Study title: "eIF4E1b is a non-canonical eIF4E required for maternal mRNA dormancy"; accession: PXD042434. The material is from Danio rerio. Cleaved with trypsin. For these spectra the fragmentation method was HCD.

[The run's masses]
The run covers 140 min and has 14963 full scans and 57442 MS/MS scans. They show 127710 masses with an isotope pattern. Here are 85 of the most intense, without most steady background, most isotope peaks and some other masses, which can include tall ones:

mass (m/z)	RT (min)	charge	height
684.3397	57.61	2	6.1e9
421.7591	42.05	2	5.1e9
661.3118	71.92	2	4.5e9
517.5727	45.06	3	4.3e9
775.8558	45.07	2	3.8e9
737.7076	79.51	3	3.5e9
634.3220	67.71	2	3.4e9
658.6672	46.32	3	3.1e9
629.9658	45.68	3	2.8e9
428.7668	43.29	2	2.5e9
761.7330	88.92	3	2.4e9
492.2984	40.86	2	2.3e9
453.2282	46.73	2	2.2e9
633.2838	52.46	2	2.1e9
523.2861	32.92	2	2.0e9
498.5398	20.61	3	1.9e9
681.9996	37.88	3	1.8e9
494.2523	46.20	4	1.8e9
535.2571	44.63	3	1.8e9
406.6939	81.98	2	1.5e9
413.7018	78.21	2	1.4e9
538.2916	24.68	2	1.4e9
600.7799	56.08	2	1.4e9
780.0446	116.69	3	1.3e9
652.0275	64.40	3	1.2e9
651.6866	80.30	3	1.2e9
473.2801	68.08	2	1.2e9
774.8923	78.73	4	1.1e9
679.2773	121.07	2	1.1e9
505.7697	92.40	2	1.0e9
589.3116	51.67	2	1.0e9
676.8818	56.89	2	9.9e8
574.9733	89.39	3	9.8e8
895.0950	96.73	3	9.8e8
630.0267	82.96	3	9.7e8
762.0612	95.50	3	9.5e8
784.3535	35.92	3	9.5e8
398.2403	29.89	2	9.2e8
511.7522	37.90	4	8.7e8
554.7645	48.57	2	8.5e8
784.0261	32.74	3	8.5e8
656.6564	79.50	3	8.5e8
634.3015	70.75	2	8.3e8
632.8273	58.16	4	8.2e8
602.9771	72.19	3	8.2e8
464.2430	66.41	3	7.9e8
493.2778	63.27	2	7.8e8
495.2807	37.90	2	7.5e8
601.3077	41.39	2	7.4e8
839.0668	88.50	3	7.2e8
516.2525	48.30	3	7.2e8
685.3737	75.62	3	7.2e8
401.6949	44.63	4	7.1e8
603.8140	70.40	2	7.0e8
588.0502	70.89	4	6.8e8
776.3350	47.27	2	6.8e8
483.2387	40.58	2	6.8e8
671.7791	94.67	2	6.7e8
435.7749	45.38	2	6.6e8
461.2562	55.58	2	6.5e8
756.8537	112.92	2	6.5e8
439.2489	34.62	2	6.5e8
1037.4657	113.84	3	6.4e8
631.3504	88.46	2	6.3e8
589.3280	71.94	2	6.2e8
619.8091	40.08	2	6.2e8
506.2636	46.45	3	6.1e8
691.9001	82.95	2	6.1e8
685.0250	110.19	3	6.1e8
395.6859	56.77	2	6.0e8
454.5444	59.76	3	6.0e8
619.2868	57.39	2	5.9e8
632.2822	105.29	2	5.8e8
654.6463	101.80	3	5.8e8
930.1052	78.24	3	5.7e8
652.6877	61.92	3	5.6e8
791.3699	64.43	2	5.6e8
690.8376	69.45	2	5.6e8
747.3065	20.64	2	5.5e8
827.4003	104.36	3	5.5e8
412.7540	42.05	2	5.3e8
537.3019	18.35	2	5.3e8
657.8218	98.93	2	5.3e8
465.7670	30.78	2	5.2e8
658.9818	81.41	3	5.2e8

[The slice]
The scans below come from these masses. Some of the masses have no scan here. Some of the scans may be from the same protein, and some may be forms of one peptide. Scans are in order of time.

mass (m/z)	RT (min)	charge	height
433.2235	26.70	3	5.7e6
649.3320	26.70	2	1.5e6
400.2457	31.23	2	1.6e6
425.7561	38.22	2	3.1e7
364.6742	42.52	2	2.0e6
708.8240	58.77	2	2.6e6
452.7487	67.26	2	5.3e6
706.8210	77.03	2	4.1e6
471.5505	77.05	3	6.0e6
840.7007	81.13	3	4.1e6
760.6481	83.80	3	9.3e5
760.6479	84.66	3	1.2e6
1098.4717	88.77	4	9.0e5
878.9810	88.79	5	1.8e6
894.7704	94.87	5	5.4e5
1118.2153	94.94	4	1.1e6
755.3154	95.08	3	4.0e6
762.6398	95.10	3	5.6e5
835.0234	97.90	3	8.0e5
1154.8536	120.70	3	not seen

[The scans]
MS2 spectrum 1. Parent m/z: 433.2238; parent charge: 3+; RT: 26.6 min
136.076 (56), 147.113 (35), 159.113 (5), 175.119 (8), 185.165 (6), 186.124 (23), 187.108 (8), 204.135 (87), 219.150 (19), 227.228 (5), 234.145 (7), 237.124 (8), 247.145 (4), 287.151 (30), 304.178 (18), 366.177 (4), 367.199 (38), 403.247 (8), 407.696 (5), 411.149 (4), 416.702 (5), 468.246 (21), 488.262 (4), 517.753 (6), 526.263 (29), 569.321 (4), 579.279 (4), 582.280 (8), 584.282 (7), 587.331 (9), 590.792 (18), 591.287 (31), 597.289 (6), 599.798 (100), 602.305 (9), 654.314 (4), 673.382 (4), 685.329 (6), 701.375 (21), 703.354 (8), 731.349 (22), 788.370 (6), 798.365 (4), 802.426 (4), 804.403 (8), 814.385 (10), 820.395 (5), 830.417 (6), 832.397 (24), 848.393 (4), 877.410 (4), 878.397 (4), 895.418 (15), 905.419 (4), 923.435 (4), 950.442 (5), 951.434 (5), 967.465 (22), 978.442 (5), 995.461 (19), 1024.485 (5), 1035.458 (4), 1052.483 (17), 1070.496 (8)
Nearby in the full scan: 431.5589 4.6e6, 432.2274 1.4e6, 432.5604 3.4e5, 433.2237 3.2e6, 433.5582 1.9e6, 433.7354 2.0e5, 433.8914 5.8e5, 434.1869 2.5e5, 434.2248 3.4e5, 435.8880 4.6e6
Peptide candidates:
* VFRPSNETYGK, probability 99%
Fragment ions: imm. Y (136.08), y(1) (147.11), y(2)-H2O (186.12), y(2)-NH3 (187.11), y(2) (204.14), a(2) (219.15), b(2) (247.15), int(FR) (304.18), y(3) (367.20), b(3) (403.25), y(4) (468.25), int(FRPS) (488.26), y(9)-NH3^2 (517.75), y(9)^2 (526.26), b(5)-H2O (569.32), y(5)-H2O (579.28), b(5) (587.33), y(10)-H2O^2 (590.79), y(10)-NH3^2 (591.29), y(5) (597.29), y(10)^2 (599.80), a(6) (673.38), b(6) (701.38), y(7) (798.37), a(7) (802.43), b(7) (830.42), y(8)-H2O (877.41), y(8)-NH3 (878.40), y(8) (895.42)

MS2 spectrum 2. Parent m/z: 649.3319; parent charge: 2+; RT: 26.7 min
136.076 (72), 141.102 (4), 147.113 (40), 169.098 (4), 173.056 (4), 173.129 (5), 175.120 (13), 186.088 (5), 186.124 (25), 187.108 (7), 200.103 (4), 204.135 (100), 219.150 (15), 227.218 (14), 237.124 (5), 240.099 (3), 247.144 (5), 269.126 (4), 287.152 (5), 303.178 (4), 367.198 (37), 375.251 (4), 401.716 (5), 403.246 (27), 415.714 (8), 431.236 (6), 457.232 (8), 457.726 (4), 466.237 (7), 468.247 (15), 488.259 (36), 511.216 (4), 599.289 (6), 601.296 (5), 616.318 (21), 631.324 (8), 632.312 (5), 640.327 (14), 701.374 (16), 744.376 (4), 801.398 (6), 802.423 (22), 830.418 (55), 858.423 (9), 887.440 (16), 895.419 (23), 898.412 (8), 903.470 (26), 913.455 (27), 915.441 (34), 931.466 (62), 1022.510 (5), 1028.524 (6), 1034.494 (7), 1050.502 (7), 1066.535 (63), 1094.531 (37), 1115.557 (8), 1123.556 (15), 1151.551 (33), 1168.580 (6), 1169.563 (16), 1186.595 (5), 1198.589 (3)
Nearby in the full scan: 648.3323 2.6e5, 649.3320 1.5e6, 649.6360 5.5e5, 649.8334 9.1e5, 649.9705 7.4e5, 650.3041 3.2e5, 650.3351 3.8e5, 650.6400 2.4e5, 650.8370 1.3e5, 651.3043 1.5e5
Same neutral mass as scan 1, at another charge and at about the same time. Shared peaks include scan 1's b(3), b(6), b(7), y(1), y(2), y(3), y(4) and y(8).
Peptide candidates:
* VFRPSNETYGK, probability 99%
Fragment ions: imm. Y (136.08), y(1) (147.11), y(2)-H2O (186.12), y(2)-NH3 (187.11), y(2) (204.14), a(2) (219.15), b(2) (247.14), y(3) (367.20), a(3) (375.25), b(3) (403.25), b(7)^2 (415.71), b(8)-H2O^2 (457.23), b(8)-NH3^2 (457.73), b(8)^2 (466.24), y(4) (468.25), precursor-H2O^2 (640.33), b(6) (701.37), a(7) (802.42), b(7) (830.42), y(8) (895.42), a(8) (903.47), b(8)-H2O (913.46), b(8) (931.47), y(9)-NH3 (1034.49), a(9) (1066.54), b(9) (1094.53), a(10) (1123.56), b(10) (1151.55), y(10) (1198.59)

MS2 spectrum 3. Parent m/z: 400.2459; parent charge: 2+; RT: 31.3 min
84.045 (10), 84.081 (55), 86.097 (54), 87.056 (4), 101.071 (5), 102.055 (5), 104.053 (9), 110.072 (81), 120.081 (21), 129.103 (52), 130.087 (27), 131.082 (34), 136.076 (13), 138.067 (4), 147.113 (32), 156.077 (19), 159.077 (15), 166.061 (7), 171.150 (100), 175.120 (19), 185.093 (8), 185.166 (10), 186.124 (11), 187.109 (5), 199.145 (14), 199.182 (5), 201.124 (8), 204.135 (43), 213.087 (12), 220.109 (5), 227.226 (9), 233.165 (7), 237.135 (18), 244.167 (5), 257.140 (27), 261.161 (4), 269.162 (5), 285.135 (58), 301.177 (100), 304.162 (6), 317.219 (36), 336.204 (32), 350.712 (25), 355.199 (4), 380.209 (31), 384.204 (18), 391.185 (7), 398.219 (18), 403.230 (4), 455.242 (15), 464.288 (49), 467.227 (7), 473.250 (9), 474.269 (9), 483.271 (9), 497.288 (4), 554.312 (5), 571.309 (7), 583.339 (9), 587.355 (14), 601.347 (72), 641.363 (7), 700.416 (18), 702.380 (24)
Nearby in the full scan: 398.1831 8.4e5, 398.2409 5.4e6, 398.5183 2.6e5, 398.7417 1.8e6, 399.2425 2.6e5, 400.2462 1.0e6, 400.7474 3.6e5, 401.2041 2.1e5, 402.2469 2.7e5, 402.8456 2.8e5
Peptide candidates:
* VVHFLGK, probability 99%
Fragment ions: imm. K-NH3 (84.08), imm. L/I (86.10), imm. H (110.07), imm. F (120.08), y(1)-H2O (129.10), y(1)-NH3 (130.09), y(1) (147.11), a(2) (171.15), y(2)-H2O (186.12), y(2)-NH3 (187.11), b(2) (199.15), y(2) (204.14), int(FL-CO) (233.17), int(VH) (237.14), int(HF-CO) (257.14), int(FL) (261.16), int(HF) (285.14), y(5)^2 (301.18), y(3) (317.22), b(3) (336.20), y(6)^2 (350.71), int(VHF) (384.20), int(HFL) (398.22), int(HFLG) (455.24), y(4) (464.29), b(4) (483.27), int(VHFL) (497.29), y(5) (601.35), y(6) (700.42)
Likely co-fragmented peptide: PDLAVER (2+, m/z 400.22): y(1) (175.12), b(2) (213.09), y(2) (304.16), y(3) (403.23), y(4) (474.27), y(5) (587.36), y(6) (702.38)

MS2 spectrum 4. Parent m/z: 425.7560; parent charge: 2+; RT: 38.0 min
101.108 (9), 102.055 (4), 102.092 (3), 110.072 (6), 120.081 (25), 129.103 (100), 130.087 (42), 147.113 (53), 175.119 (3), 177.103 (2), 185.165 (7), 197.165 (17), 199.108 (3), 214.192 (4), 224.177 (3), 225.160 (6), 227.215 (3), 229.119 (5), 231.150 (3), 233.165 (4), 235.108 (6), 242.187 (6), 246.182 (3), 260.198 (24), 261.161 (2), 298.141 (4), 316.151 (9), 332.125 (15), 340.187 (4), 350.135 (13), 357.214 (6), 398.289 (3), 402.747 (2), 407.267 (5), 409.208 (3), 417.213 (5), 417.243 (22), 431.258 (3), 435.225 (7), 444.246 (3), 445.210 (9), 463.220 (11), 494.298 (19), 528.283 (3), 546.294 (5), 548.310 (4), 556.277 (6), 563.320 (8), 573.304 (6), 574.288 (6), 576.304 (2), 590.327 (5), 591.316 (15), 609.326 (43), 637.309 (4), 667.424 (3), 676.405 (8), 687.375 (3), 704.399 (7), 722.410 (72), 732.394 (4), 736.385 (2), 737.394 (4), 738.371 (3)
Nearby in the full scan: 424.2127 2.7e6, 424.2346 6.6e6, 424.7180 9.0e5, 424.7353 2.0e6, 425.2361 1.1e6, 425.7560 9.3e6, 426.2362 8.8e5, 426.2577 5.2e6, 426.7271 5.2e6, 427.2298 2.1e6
Peptide candidates:
* KLDSFLK, probability 99%
Fragment ions: a(1) (101.11), imm. F (120.08), y(1)-H2O (129.10), y(1)-NH3 (130.09), y(1) (147.11), a(2) (214.19), b(2)-H2O (224.18), b(2)-NH3 (225.16), int(LD) (229.12), int(FL-CO) (233.17), int(SF) (235.11), b(2) (242.19), y(2) (260.20), int(FL) (261.16), int(LDS-H2O) (298.14), int(LDS) (316.15), int(DSF-H2O) (332.13), b(3)-NH3 (340.19), int(DSF) (350.14), b(3) (357.21), y(3) (407.27), precursor-NH3^2 (417.24), b(4) (444.25), int(LDSF) (463.22), y(4) (494.30), a(5) (563.32), b(5)-H2O (573.30), b(5)-NH3 (574.29), b(5) (591.32), y(5) (609.33), a(6) (676.41), b(6)-NH3 (687.38), b(6) (704.40), y(6) (722.41)

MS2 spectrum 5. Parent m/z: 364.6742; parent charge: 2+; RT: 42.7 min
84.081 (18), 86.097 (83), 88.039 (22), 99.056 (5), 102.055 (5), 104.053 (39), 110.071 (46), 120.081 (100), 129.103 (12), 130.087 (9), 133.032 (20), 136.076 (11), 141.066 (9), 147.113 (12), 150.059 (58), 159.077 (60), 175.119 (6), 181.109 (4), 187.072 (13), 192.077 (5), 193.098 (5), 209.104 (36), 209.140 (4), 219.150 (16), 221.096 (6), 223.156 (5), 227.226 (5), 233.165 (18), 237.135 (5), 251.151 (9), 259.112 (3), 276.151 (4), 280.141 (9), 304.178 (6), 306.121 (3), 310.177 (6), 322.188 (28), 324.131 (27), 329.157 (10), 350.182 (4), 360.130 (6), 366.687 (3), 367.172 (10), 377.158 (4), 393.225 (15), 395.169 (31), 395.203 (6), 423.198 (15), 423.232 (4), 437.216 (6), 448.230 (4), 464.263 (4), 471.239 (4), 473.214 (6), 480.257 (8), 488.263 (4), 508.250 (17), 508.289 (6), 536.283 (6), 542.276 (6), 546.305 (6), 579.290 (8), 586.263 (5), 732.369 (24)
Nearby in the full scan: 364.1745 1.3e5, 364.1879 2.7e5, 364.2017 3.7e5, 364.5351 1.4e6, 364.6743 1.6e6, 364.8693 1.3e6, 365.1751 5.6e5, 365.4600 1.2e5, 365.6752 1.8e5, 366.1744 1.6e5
Peptide candidates:
* DAAHLAM, probability 95%
Fragment ions: imm. L/I (86.10), a(1) (88.04), imm. M (104.05), imm. H (110.07), y(1) (150.06), a(2) (159.08), int(AH-CO) (181.11), b(2) (187.07), int(AH) (209.10), y(2) (221.10), int(HL-CO) (223.16), int(HL) (251.15), int(AAH) (280.14), int(AHL) (322.19), a(4) (367.17), b(4)-H2O (377.16), int(AAHL) (393.23), b(4) (395.17), y(4) (471.24), a(5) (480.26), b(5) (508.25), y(5) (542.28), b(6) (579.29)

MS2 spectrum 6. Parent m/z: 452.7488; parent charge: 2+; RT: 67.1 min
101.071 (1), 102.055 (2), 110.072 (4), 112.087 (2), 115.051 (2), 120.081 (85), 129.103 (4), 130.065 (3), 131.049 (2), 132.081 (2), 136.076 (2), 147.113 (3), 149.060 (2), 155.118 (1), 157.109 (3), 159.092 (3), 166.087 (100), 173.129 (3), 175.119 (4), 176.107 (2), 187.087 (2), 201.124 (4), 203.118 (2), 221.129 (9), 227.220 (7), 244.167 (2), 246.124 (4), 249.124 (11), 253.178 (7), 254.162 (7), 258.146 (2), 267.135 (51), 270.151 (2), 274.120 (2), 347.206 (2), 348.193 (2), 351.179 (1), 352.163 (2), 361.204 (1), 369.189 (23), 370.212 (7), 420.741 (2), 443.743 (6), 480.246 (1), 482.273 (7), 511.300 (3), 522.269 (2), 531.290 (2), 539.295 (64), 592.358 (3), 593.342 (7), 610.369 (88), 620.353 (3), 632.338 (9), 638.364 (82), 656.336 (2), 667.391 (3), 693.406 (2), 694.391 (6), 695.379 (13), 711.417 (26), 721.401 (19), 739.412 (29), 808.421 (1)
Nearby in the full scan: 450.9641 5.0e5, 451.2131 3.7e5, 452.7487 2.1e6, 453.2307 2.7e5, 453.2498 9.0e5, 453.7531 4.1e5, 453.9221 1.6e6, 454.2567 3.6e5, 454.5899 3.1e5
Peptide candidates:
* RPDLGVTF, probability 99%
Fragment ions: imm. R-NH3 (112.09), imm. F (120.08), y(1) (166.09), int(VT-CO) (173.13), int(VT) (201.12), y(2)-H2O (249.12), b(2) (254.16), int(GVT) (258.15), y(2) (267.14), b(5)^2 (270.15), y(3)-H2O (348.19), b(3)-H2O (351.18), b(3)-NH3 (352.16), b(7)-H2O^2 (361.20), b(3) (369.19), b(7)^2 (370.21), precursor-H2O^2 (443.74), b(4) (482.27), a(5) (511.30), b(5)-NH3 (522.27), b(5) (539.30), a(6) (610.37), b(6)-H2O (620.35), b(6) (638.36), a(7) (711.42), b(7)-H2O (721.40), b(7) (739.41)

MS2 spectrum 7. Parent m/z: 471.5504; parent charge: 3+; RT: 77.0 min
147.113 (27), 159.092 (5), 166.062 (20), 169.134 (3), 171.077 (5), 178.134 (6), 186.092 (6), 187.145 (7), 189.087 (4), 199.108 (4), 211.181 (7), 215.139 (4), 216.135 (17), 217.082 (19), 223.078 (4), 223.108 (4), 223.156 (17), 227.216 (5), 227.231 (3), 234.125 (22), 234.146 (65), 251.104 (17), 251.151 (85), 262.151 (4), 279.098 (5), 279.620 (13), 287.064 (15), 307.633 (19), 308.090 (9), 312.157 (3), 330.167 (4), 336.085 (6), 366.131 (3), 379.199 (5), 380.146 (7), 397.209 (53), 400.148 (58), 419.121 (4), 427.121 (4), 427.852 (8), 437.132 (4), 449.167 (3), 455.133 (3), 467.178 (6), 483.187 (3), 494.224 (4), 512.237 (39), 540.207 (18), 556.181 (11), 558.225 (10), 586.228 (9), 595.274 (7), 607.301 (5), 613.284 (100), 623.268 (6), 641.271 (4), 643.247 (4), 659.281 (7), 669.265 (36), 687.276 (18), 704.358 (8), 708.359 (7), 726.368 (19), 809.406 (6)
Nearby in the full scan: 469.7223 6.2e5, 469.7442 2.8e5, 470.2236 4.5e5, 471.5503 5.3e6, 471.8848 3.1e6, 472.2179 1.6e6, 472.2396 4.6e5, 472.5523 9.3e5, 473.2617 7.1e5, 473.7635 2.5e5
Peptide candidates:
* LHC[+45.9877]WTLTDYSK, probability 90%
Fragment ions: y(1) (147.11), imm. W (159.09), int(TL-CO) (187.15), int(TD-CO) (189.09), y(3)^2 (199.11), int(TL) (215.14), y(2)-H2O (216.14), int(TD) (217.08), int(YS-CO) (223.11), a(2) (223.16), y(2) (234.15), int(YS) (251.10), b(2) (251.15), int(DY) (279.10), int(HC[+45.9877]) (287.06), int(C[+45.9877]W-CO) (308.09), int(LTD-H2O) (312.16), int(LTD) (330.17), int(C[+45.9877]W) (336.09), int(DYS) (366.13), y(3)-H2O (379.20), int(TDY) (380.15), y(3) (397.21), b(3) (400.15), int(C[+45.9877]WT-H2O) (419.12), int(C[+45.9877]WT) (437.13), int(TDYS) (467.18), y(4)-H2O (494.22), y(4) (512.24), b(4) (586.23), y(5)-H2O (595.27), y(5) (613.28), y(10)-H2O^2 (641.27), a(5) (659.28), b(5)-H2O (669.27), b(5) (687.28), y(6)-H2O (708.36), y(6) (726.37), y(7)-H2O (809.41)

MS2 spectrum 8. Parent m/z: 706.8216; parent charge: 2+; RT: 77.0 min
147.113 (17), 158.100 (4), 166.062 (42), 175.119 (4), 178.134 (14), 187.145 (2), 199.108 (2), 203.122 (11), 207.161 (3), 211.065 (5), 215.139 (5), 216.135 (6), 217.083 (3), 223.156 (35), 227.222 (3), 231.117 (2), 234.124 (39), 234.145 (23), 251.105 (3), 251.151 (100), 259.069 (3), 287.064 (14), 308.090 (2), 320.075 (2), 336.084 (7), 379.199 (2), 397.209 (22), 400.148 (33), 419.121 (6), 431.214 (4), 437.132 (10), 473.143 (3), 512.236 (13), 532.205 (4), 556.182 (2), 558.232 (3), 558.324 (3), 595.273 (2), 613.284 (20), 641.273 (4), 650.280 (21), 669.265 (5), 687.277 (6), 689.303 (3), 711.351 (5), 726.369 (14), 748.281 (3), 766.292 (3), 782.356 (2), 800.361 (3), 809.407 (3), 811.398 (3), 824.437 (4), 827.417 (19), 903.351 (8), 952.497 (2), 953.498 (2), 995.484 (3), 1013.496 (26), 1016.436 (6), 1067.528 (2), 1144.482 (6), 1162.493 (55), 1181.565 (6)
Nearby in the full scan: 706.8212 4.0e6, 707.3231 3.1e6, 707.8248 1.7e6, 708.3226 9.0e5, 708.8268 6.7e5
The same neutral mass as scan 7, at another charge and at about the same time. Shared peaks include that scan's b(3), b(5), y(1), y(2), y(3), y(4), y(5) and y(6).
Peptide candidates:
* LHC[+45.9877]WTLTDYSK, probability 90%
Fragment ions: y(1) (147.11), int(TL-CO) (187.15), int(TL) (215.14), y(2)-H2O (216.14), int(TD) (217.08), a(2) (223.16), y(2) (234.15), int(YS) (251.11), b(2) (251.15), int(HC[+45.9877]-CO) (259.07), int(HC[+45.9877]) (287.06), int(C[+45.9877]W-CO) (308.09), int(C[+45.9877]W) (336.08), y(3)-H2O (379.20), y(3) (397.21), b(3) (400.15), int(C[+45.9877]WT-H2O) (419.12), int(TLTD) (431.21), int(C[+45.9877]WT) (437.13), int(HC[+45.9877]W) (473.14), y(4) (512.24), y(5)-H2O (595.27), y(5) (613.28), y(10)-H2O^2 (641.27), y(10)^2 (650.28), b(5)-H2O (669.27), b(5) (687.28), y(6) (726.37), b(6)-H2O (782.36), b(6) (800.36), y(7)-H2O (809.41), y(7) (827.42), y(8)-H2O (995.48), y(8) (1013.50), b(8) (1016.44), y(9)-H2O (1144.48), y(9) (1162.49)

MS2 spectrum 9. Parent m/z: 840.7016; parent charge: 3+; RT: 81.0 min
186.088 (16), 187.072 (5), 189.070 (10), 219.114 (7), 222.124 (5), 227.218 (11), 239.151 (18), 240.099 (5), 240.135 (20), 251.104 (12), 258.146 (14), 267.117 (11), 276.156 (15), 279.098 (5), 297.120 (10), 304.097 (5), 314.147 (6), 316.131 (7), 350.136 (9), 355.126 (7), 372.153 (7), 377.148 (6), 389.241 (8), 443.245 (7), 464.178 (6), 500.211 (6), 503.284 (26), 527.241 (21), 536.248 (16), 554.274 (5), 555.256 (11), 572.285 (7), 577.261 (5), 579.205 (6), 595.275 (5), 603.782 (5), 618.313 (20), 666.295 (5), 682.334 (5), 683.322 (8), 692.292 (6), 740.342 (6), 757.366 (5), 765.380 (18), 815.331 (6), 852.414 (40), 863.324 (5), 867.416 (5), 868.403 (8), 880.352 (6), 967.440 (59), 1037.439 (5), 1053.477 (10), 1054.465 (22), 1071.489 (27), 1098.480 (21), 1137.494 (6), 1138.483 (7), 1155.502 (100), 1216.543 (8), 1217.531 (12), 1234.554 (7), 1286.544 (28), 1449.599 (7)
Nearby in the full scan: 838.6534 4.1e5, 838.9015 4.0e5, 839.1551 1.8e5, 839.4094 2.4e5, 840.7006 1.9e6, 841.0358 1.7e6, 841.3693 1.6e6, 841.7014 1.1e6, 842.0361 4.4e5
Peptide candidates:
* QKWEQGQADYMGMDSFDNIEK, probability 99%
Fragment ions: int(QG) (186.09), int(AD) (187.07), int(MG) (189.07), b(3)^2 (222.12), b(2)-H2O (239.15), b(2)-NH3 (240.14), int(DY-CO) (251.10), y(2)-H2O (258.15), y(2) (276.16), int(DY) (279.10), int(GMD) (304.10), int(QGQ) (314.15), int(WE) (316.13), int(ADY) (350.14), int(GQAD) (372.15), int(FDN) (377.15), y(3) (389.24), b(3) (443.25), int(SFDN) (464.18), y(4) (503.28), b(9)-H2O^2 (527.24), b(9)^2 (536.25), b(4)-H2O (554.27), b(4)-NH3 (555.26), b(4) (572.29), y(5) (618.31), b(5)-H2O (682.33), b(5)-NH3 (683.32), b(6)-NH3 (740.34), b(6) (757.37), y(6) (765.38), y(7) (852.41), b(7)-H2O (867.42), b(7)-NH3 (868.40), y(8) (967.44), b(9)-H2O (1053.48), b(9)-NH3 (1054.47), b(9) (1071.49), y(9) (1098.48), y(10)-H2O (1137.49), y(10)-NH3 (1138.48), y(10) (1155.50), b(10)-H2O (1216.54), b(10)-NH3 (1217.53), b(10) (1234.55), y(11) (1286.54), y(12) (1449.60)

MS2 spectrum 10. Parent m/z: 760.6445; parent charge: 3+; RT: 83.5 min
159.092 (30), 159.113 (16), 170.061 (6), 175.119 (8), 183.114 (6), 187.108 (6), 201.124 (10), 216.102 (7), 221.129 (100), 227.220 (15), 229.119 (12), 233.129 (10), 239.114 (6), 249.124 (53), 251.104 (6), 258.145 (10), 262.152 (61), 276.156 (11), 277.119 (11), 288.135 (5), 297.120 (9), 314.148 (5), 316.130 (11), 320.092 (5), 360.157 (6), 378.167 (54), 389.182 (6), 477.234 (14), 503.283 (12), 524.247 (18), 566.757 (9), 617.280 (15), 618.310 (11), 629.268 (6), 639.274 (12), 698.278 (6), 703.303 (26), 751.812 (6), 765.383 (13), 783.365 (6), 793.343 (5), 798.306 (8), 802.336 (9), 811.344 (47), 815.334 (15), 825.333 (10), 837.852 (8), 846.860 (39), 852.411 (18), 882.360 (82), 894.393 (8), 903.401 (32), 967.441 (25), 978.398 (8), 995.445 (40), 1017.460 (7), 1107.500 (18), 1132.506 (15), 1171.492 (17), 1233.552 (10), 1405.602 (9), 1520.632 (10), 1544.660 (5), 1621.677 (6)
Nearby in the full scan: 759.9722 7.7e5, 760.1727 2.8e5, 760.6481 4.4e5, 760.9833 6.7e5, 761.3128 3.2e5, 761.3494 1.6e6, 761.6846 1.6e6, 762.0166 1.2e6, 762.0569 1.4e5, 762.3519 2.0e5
Relative to scan 9, this peptide measures about 240.17 Da lighter. Shared peaks include scan 9's y(2), y(4), y(5), y(6), y(7) and y(8).
Peptide candidates:
* WEQGQADYMGM(+15.99)DSFDNIEK, probability 98%
Fragment ions: imm. W (159.09), y(2)-H2O (258.15), y(2) (276.16), a(2) (288.14), b(2) (316.13), y(4) (503.28), y(5) (618.31), b(5) (629.27), y(6) (765.38), b(7)-NH3 (798.31), b(7) (815.33), y(7) (852.41), y(8) (967.44), b(8) (978.40), y(10)-CH4SO (1107.50), y(10) (1171.49)

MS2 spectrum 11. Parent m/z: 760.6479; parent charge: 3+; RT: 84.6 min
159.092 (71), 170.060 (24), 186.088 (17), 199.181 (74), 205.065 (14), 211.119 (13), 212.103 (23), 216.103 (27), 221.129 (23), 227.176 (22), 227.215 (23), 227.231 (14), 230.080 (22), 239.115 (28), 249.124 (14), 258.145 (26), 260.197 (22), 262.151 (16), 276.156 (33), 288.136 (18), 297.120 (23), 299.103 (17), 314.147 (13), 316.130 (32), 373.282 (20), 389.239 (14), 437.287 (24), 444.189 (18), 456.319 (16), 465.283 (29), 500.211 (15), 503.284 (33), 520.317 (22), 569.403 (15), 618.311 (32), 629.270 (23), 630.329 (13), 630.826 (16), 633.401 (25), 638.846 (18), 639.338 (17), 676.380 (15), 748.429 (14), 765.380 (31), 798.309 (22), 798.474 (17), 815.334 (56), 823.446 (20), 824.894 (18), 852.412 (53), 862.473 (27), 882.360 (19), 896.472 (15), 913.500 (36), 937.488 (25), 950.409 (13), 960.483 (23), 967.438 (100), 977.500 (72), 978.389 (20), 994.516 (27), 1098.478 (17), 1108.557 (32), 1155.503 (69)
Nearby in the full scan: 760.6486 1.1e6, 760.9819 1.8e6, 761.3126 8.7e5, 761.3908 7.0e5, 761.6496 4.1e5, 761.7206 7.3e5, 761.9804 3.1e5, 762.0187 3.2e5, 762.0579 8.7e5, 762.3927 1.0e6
The same precursor as scan 10. A modification may sit on another residue here, which would move the fragments between the two sites. The peaks in common include scan 10's b(7), b(8), y(2), y(4), y(5), y(6), y(7) and y(8).
Peptide candidates:
* WEQGQADYM(+15.99)GMDSFDNIEK, probability 99%
Fragment ions: imm. W (159.09), int(QG) (186.09), int(M(+15.99)G) (205.07), y(2)-H2O (258.15), y(2) (276.16), a(2) (288.14), int(QGQ) (314.15), b(2) (316.13), y(3) (389.24), b(3) (444.19), y(4) (503.28), y(5) (618.31), b(5) (629.27), y(6) (765.38), b(7)-NH3 (798.31), b(7) (815.33), y(7) (852.41), y(8)-NH3 (950.41), y(8) (967.44), b(8) (978.39), y(9) (1098.48), y(10) (1155.50)

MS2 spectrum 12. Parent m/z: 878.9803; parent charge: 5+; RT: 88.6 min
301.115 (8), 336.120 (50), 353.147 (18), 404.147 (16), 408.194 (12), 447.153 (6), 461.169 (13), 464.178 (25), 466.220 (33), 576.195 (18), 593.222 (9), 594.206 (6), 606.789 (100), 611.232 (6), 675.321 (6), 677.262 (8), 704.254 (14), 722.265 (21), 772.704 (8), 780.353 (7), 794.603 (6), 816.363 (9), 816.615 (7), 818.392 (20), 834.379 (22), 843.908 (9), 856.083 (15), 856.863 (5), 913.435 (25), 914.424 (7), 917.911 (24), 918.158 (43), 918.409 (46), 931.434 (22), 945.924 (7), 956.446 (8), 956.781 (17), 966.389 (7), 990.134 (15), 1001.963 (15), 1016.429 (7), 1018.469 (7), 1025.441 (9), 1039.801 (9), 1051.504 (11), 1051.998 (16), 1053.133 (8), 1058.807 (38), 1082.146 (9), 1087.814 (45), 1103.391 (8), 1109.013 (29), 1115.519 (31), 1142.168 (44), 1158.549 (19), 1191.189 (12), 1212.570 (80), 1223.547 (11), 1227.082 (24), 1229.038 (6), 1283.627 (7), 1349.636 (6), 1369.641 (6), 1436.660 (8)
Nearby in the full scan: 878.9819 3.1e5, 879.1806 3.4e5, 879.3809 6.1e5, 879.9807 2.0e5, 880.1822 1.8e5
Peptide candidates:
* EEYGDQPFYSGC[+45.9877]TEGDIHVDVGQMHLSHPPSPPMSSQER as its M+1 isotope, probability 90%
Fragment ions: int(GDQ) (301.12), int(YGD) (336.12), b(3)-H2O (404.15), int(PFY) (408.19), b(4)-H2O (461.17), int(YGDQ) (464.18), y(8)^2 (466.22), b(5)-H2O (576.20), b(5) (594.21), y(11)^2 (606.79), y(12)^2 (675.32), b(6)-H2O (704.25), b(6) (722.27), y(21)^3 (772.70), y(7)-H2O (816.36), y(22)^3 (818.39), y(7) (834.38), y(15)^2 (843.91), y(23)^3 (856.08), y(25)^3 (913.44), y(8) (931.43), y(26)^3 (956.45), y(26)^3+i (956.78), b(8) (966.39), y(27)^3 (990.13), y(18)^2 (1001.96), y(9) (1018.47), y(28)^3 (1039.80), y(19)^2 (1051.50), y(19)^2+i (1052.00), y(29)^3 (1058.81), y(30)^3 (1087.81), y(20)^2 (1109.01), y(10) (1115.52), y(31)^3 (1142.17), y(21)^2 (1158.55), y(32)^3 (1191.19), y(11) (1212.57), y(33)^3 (1223.55), y(22)^2 (1227.08), y(23)^2 (1283.63), y(12) (1349.64), y(25)^2 (1369.64), y(13) (1436.66)

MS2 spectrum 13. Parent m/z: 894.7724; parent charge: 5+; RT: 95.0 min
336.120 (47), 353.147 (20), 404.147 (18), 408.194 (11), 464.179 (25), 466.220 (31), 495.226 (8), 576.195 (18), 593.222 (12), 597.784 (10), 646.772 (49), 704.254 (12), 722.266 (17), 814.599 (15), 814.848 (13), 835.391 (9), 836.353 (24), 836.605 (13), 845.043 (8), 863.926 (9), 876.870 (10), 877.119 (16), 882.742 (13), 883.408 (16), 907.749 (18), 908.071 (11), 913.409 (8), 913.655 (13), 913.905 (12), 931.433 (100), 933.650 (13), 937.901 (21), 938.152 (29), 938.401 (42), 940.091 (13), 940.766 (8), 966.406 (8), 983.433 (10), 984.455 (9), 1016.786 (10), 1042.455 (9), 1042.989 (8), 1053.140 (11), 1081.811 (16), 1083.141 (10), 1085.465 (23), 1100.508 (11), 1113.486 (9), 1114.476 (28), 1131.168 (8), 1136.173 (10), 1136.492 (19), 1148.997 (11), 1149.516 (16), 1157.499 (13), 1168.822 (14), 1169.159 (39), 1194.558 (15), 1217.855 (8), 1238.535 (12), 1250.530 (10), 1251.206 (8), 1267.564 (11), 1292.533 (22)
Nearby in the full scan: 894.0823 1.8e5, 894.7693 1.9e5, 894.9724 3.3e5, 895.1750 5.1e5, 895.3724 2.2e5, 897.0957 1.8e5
Peptide candidates:
* EEYGDQPFYSGC[+45.9877]TEGDIHVDVGQMHLSHPPS[+79.9663]PPMSSQER, probability 85%
Fragment ions: int(YGD) (336.12), b(3)-H2O (404.15), int(PFY) (408.19), int(YGDQ) (464.18), y(8)^2 (466.22), int(PFYS) (495.23), b(5)-H2O (576.20), y(11)-H3PO4^2 (597.78), y(11)^2 (646.77), b(6)-H2O (704.25), b(6) (722.27), y(22)^3 (845.04), y(23)^3 (882.74), y(8) (931.43), y(25)^3 (940.09), y(27)^3 (1016.79), y(29)^3 (1085.47), y(30)^3 (1114.48), y(20)^2 (1149.00), y(31)^3 (1168.82), y(31)^3+i (1169.16), y(11)-H3PO4 (1194.56), y(32)^3 (1217.86), y(11) (1292.53)

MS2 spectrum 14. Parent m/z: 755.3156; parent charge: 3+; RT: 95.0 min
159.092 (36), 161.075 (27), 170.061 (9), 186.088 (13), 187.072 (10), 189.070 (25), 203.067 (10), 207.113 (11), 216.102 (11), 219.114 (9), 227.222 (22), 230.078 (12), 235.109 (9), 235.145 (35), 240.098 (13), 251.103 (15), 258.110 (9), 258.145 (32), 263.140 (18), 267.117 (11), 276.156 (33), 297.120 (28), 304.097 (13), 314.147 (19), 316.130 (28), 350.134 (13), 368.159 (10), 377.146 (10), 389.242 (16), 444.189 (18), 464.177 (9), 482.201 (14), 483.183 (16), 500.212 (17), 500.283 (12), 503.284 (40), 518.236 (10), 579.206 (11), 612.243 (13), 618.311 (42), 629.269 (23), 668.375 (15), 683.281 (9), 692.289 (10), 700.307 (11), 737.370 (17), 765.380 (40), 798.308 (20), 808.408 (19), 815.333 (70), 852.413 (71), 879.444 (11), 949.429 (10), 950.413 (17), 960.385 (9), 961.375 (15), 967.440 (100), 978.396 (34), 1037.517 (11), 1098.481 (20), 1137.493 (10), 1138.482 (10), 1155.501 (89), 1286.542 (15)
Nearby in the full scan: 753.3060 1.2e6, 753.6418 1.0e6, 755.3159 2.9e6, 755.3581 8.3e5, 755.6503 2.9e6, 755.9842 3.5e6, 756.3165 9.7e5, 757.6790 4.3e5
Against scan 10, this peptide measures about 15.99 Da lighter. The peaks in common include that scan's b(7), b(8), y(2), y(4), y(5), y(6), y(7) and y(8). Shifted by that mass: that scan's y(10) to 1155.50.
Peptide candidates:
* WEQGQADYMGMDSFDNIEK, probability 99%
Fragment ions: imm. W (159.09), int(MG-CO) (161.08), int(QG) (186.09), int(AD) (187.07), int(MG) (189.07), int(DS) (203.07), int(SF-CO) (207.11), int(DN) (230.08), int(SF) (235.11), int(EQ-H2O) (240.10), int(EQ) (258.11), y(2)-H2O (258.15), y(2) (276.16), int(GMD) (304.10), int(QGQ) (314.15), b(2) (316.13), int(ADY) (350.13), int(FDN) (377.15), y(3) (389.24), b(3) (444.19), int(SFDN) (464.18), y(4) (503.28), b(5)-NH3 (612.24), y(5) (618.31), b(5) (629.27), b(6)-NH3 (683.28), b(6) (700.31), y(6) (765.38), b(7)-NH3 (798.31), b(7) (815.33), y(7) (852.41), y(8)-H2O (949.43), y(8)-NH3 (950.41), b(8)-H2O (960.39), b(8)-NH3 (961.38), y(8) (967.44), b(8) (978.40), y(9) (1098.48), y(10)-H2O (1137.49), y(10)-NH3 (1138.48), y(10) (1155.50), y(11) (1286.54)

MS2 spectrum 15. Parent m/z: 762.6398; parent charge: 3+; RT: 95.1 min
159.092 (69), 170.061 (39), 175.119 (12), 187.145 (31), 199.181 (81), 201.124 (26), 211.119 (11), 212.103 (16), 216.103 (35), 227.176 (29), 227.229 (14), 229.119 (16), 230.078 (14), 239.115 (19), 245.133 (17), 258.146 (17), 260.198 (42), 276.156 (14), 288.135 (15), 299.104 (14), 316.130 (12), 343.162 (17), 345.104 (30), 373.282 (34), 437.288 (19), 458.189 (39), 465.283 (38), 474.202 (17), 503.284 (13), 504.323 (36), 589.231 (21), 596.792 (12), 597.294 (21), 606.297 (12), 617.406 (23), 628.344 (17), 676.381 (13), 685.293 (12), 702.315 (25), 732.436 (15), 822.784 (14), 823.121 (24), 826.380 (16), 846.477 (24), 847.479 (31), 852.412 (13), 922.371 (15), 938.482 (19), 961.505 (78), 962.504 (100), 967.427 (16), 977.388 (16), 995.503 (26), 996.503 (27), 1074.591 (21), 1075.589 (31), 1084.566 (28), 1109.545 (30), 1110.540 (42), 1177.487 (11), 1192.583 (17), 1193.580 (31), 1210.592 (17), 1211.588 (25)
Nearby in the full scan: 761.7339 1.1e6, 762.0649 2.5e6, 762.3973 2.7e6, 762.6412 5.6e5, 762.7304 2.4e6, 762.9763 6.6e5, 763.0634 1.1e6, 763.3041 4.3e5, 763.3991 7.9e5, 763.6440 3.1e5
Peptide candidates:
* WEQGQADYMGMDSFDNIEK plus a sodium ion in place of a proton (+21.982 Da), site not determined, probability 40%
Fragment ions: imm. W (159.09), y(2)-H2O (258.15), y(2) (276.16), a(2) (288.14), b(2) (316.13), y(4) (503.28), y(7) (852.41), y(17)-NH3^2 (977.39)

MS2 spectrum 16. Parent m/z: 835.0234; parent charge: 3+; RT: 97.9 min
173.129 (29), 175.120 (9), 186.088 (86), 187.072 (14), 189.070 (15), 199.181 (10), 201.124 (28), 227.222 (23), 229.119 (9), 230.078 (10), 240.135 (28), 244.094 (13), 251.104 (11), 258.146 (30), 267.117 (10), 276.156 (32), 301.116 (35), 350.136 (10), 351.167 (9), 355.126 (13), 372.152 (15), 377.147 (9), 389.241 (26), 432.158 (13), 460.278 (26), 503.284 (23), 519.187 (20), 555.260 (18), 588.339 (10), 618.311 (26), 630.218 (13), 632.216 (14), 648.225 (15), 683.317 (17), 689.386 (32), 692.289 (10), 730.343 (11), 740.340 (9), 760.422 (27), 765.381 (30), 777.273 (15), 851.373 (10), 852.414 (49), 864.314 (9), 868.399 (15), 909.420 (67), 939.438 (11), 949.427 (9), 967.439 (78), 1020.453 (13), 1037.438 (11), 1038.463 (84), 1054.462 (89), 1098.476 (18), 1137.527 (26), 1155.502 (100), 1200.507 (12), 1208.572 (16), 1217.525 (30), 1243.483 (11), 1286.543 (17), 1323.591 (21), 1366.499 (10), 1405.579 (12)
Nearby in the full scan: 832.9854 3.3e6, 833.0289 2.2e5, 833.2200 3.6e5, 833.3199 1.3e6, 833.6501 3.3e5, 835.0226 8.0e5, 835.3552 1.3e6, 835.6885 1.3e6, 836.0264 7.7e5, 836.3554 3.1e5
Compared with scan 9, the neutral mass is about 17.03 Da lighter. Recurring here: scan 9's y(4), y(5), y(6), y(7), y(8), y(9), y(10) and y(11). Moved by the same mass: that scan's b(4) to 555.26, b(6) to 740.34, b(9) to 1054.46, b(10) to 1217.53.
Peptide candidates:
* (-17.03)-QKWEQGQADYMGMDSFDNIEK, probability 99%
Fragment ions: int(QG) (186.09), int(AD) (187.07), int(MG) (189.07), int(DN) (230.08), b(2) (240.14), y(2)-H2O (258.15), y(2) (276.16), int(ADY) (350.14), int(GQAD) (372.15), int(FDN) (377.15), y(3) (389.24), y(4) (503.28), b(4) (555.26), y(5) (618.31), b(5) (683.32), b(6) (740.34), y(6) (765.38), b(7)-NH3 (851.37), y(7) (852.41), b(7) (868.40), b(8) (939.44), y(8)-H2O (949.43), y(8) (967.44), b(9)-NH3 (1037.44), b(9) (1054.46), y(9) (1098.48), y(10) (1155.50), b(10)-NH3 (1200.51), b(10) (1217.53), y(11) (1286.54), b(12) (1405.58)

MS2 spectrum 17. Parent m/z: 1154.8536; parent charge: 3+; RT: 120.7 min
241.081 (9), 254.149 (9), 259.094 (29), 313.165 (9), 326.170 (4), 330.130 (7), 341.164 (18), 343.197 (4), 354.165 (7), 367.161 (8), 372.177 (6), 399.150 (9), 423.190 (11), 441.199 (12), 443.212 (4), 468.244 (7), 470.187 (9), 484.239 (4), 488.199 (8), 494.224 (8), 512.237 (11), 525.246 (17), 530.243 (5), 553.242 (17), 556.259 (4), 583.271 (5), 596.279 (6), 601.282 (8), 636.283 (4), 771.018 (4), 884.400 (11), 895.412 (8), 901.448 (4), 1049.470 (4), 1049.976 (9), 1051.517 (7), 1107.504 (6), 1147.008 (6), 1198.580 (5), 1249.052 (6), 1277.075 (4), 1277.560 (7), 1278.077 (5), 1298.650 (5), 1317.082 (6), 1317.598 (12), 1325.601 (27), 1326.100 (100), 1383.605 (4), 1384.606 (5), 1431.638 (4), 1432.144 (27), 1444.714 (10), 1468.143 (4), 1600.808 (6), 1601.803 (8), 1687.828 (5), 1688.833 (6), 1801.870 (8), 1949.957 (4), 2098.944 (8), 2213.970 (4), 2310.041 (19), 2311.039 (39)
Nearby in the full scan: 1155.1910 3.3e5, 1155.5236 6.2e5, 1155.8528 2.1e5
Relative to scan 2, the neutral mass is about 2164.89 Da heavier. The peaks in common include that scan's y(4), y(8) and y(10).
Peptide candidates:
* EELSAAPDPGWPDC[+45.9877]FNSGVFVFRPSNETYGK, probability 90%
Fragment ions: b(2)-H2O (241.08), b(2) (259.09), int(LSAA) (343.20), b(3)-H2O (354.17), int(PDPG) (367.16), b(3) (372.18), b(4)-H2O (441.20), y(4) (468.24), b(5)-H2O (512.24), b(5) (530.24), int(PDPGW) (553.24), b(6)-H2O (583.27), b(6) (601.28), y(8) (895.41), y(16)^2 (901.45), y(18)^2 (1049.47), y(18)^2+i (1049.98), y(9) (1051.52), y(20)-NH3^2 (1147.01), y(10) (1198.58), y(22)^2 (1277.08), y(23)-NH3^2 (1317.08), y(23)^2 (1325.60), y(25)^2 (1431.64), y(12) (1444.71), y(14) (1600.81), y(14)+i (1601.80), y(15) (1687.83), y(15)+i (1688.83), y(16) (1801.87), y(20) (2310.04), y(20)+i (2311.04)

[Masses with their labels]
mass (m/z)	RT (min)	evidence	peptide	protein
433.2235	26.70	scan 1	VFRPSNETYGK	gyg1a
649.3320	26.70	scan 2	VFRPSNETYGK	gyg1a
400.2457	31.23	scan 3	VVHFLGK	gyg1a
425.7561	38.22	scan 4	KLDSFLK	gyg1a
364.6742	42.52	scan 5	DAAHLAM	gyg1a
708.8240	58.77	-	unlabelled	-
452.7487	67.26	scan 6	RPDLGVTF	gyg1a
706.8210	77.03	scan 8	LHC[+45.9877]WTLTDYSK	gyg1a
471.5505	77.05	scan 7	LHC[+45.9877]WTLTDYSK	gyg1a
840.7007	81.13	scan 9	QKWEQGQADYMGMDSFDNIEK	gyg1a
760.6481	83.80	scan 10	WEQGQADYMGM(+15.99)DSFDNIEK	gyg1a
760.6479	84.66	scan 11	WEQGQADYM(+15.99)GMDSFDNIEK	gyg1a
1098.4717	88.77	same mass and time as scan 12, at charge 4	EEYGDQPFYSGC[+45.9877]TEGDIHVDVGQMHLSHPPSPPMSSQER as its M+1 isotope	gyg1a
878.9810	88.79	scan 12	EEYGDQPFYSGC[+45.9877]TEGDIHVDVGQMHLSHPPSPPMSSQER as its M+1 isotope	gyg1a
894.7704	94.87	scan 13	EEYGDQPFYSGC[+45.9877]TEGDIHVDVGQMHLSHPPS[+79.9663]PPMSSQER	gyg1a
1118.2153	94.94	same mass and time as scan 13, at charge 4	EEYGDQPFYSGC[+45.9877]TEGDIHVDVGQMHLSHPPS[+79.9663]PPMSSQER	gyg1a
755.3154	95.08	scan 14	WEQGQADYMGMDSFDNIEK	gyg1a
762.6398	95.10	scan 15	WEQGQADYMGMDSFDNIEK with a sodium ion in place of a proton (+21.982 Da) (unlocalised) (only a guess)	gyg1a, if the peptide is right
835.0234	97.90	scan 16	(-17.03)-QKWEQGQADYMGMDSFDNIEK	gyg1a
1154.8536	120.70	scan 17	EELSAAPDPGWPDC[+45.9877]FNSGVFVFRPSNETYGK	gyg1a

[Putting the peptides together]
- Scans 1, 2, 3, 4, 5, 6, 7, 8, 9, 10, 11, 12, 13, 14, 16 and 17: 10 peptides of glycogenin glucosyltransferase (gyg1a, Q803Q1). These scans cover residues 68-74, 77-84, 87-97, 118-148, 210-216, 262-300 and 302-329 of its 329 residues. Scan 15 may belong here too.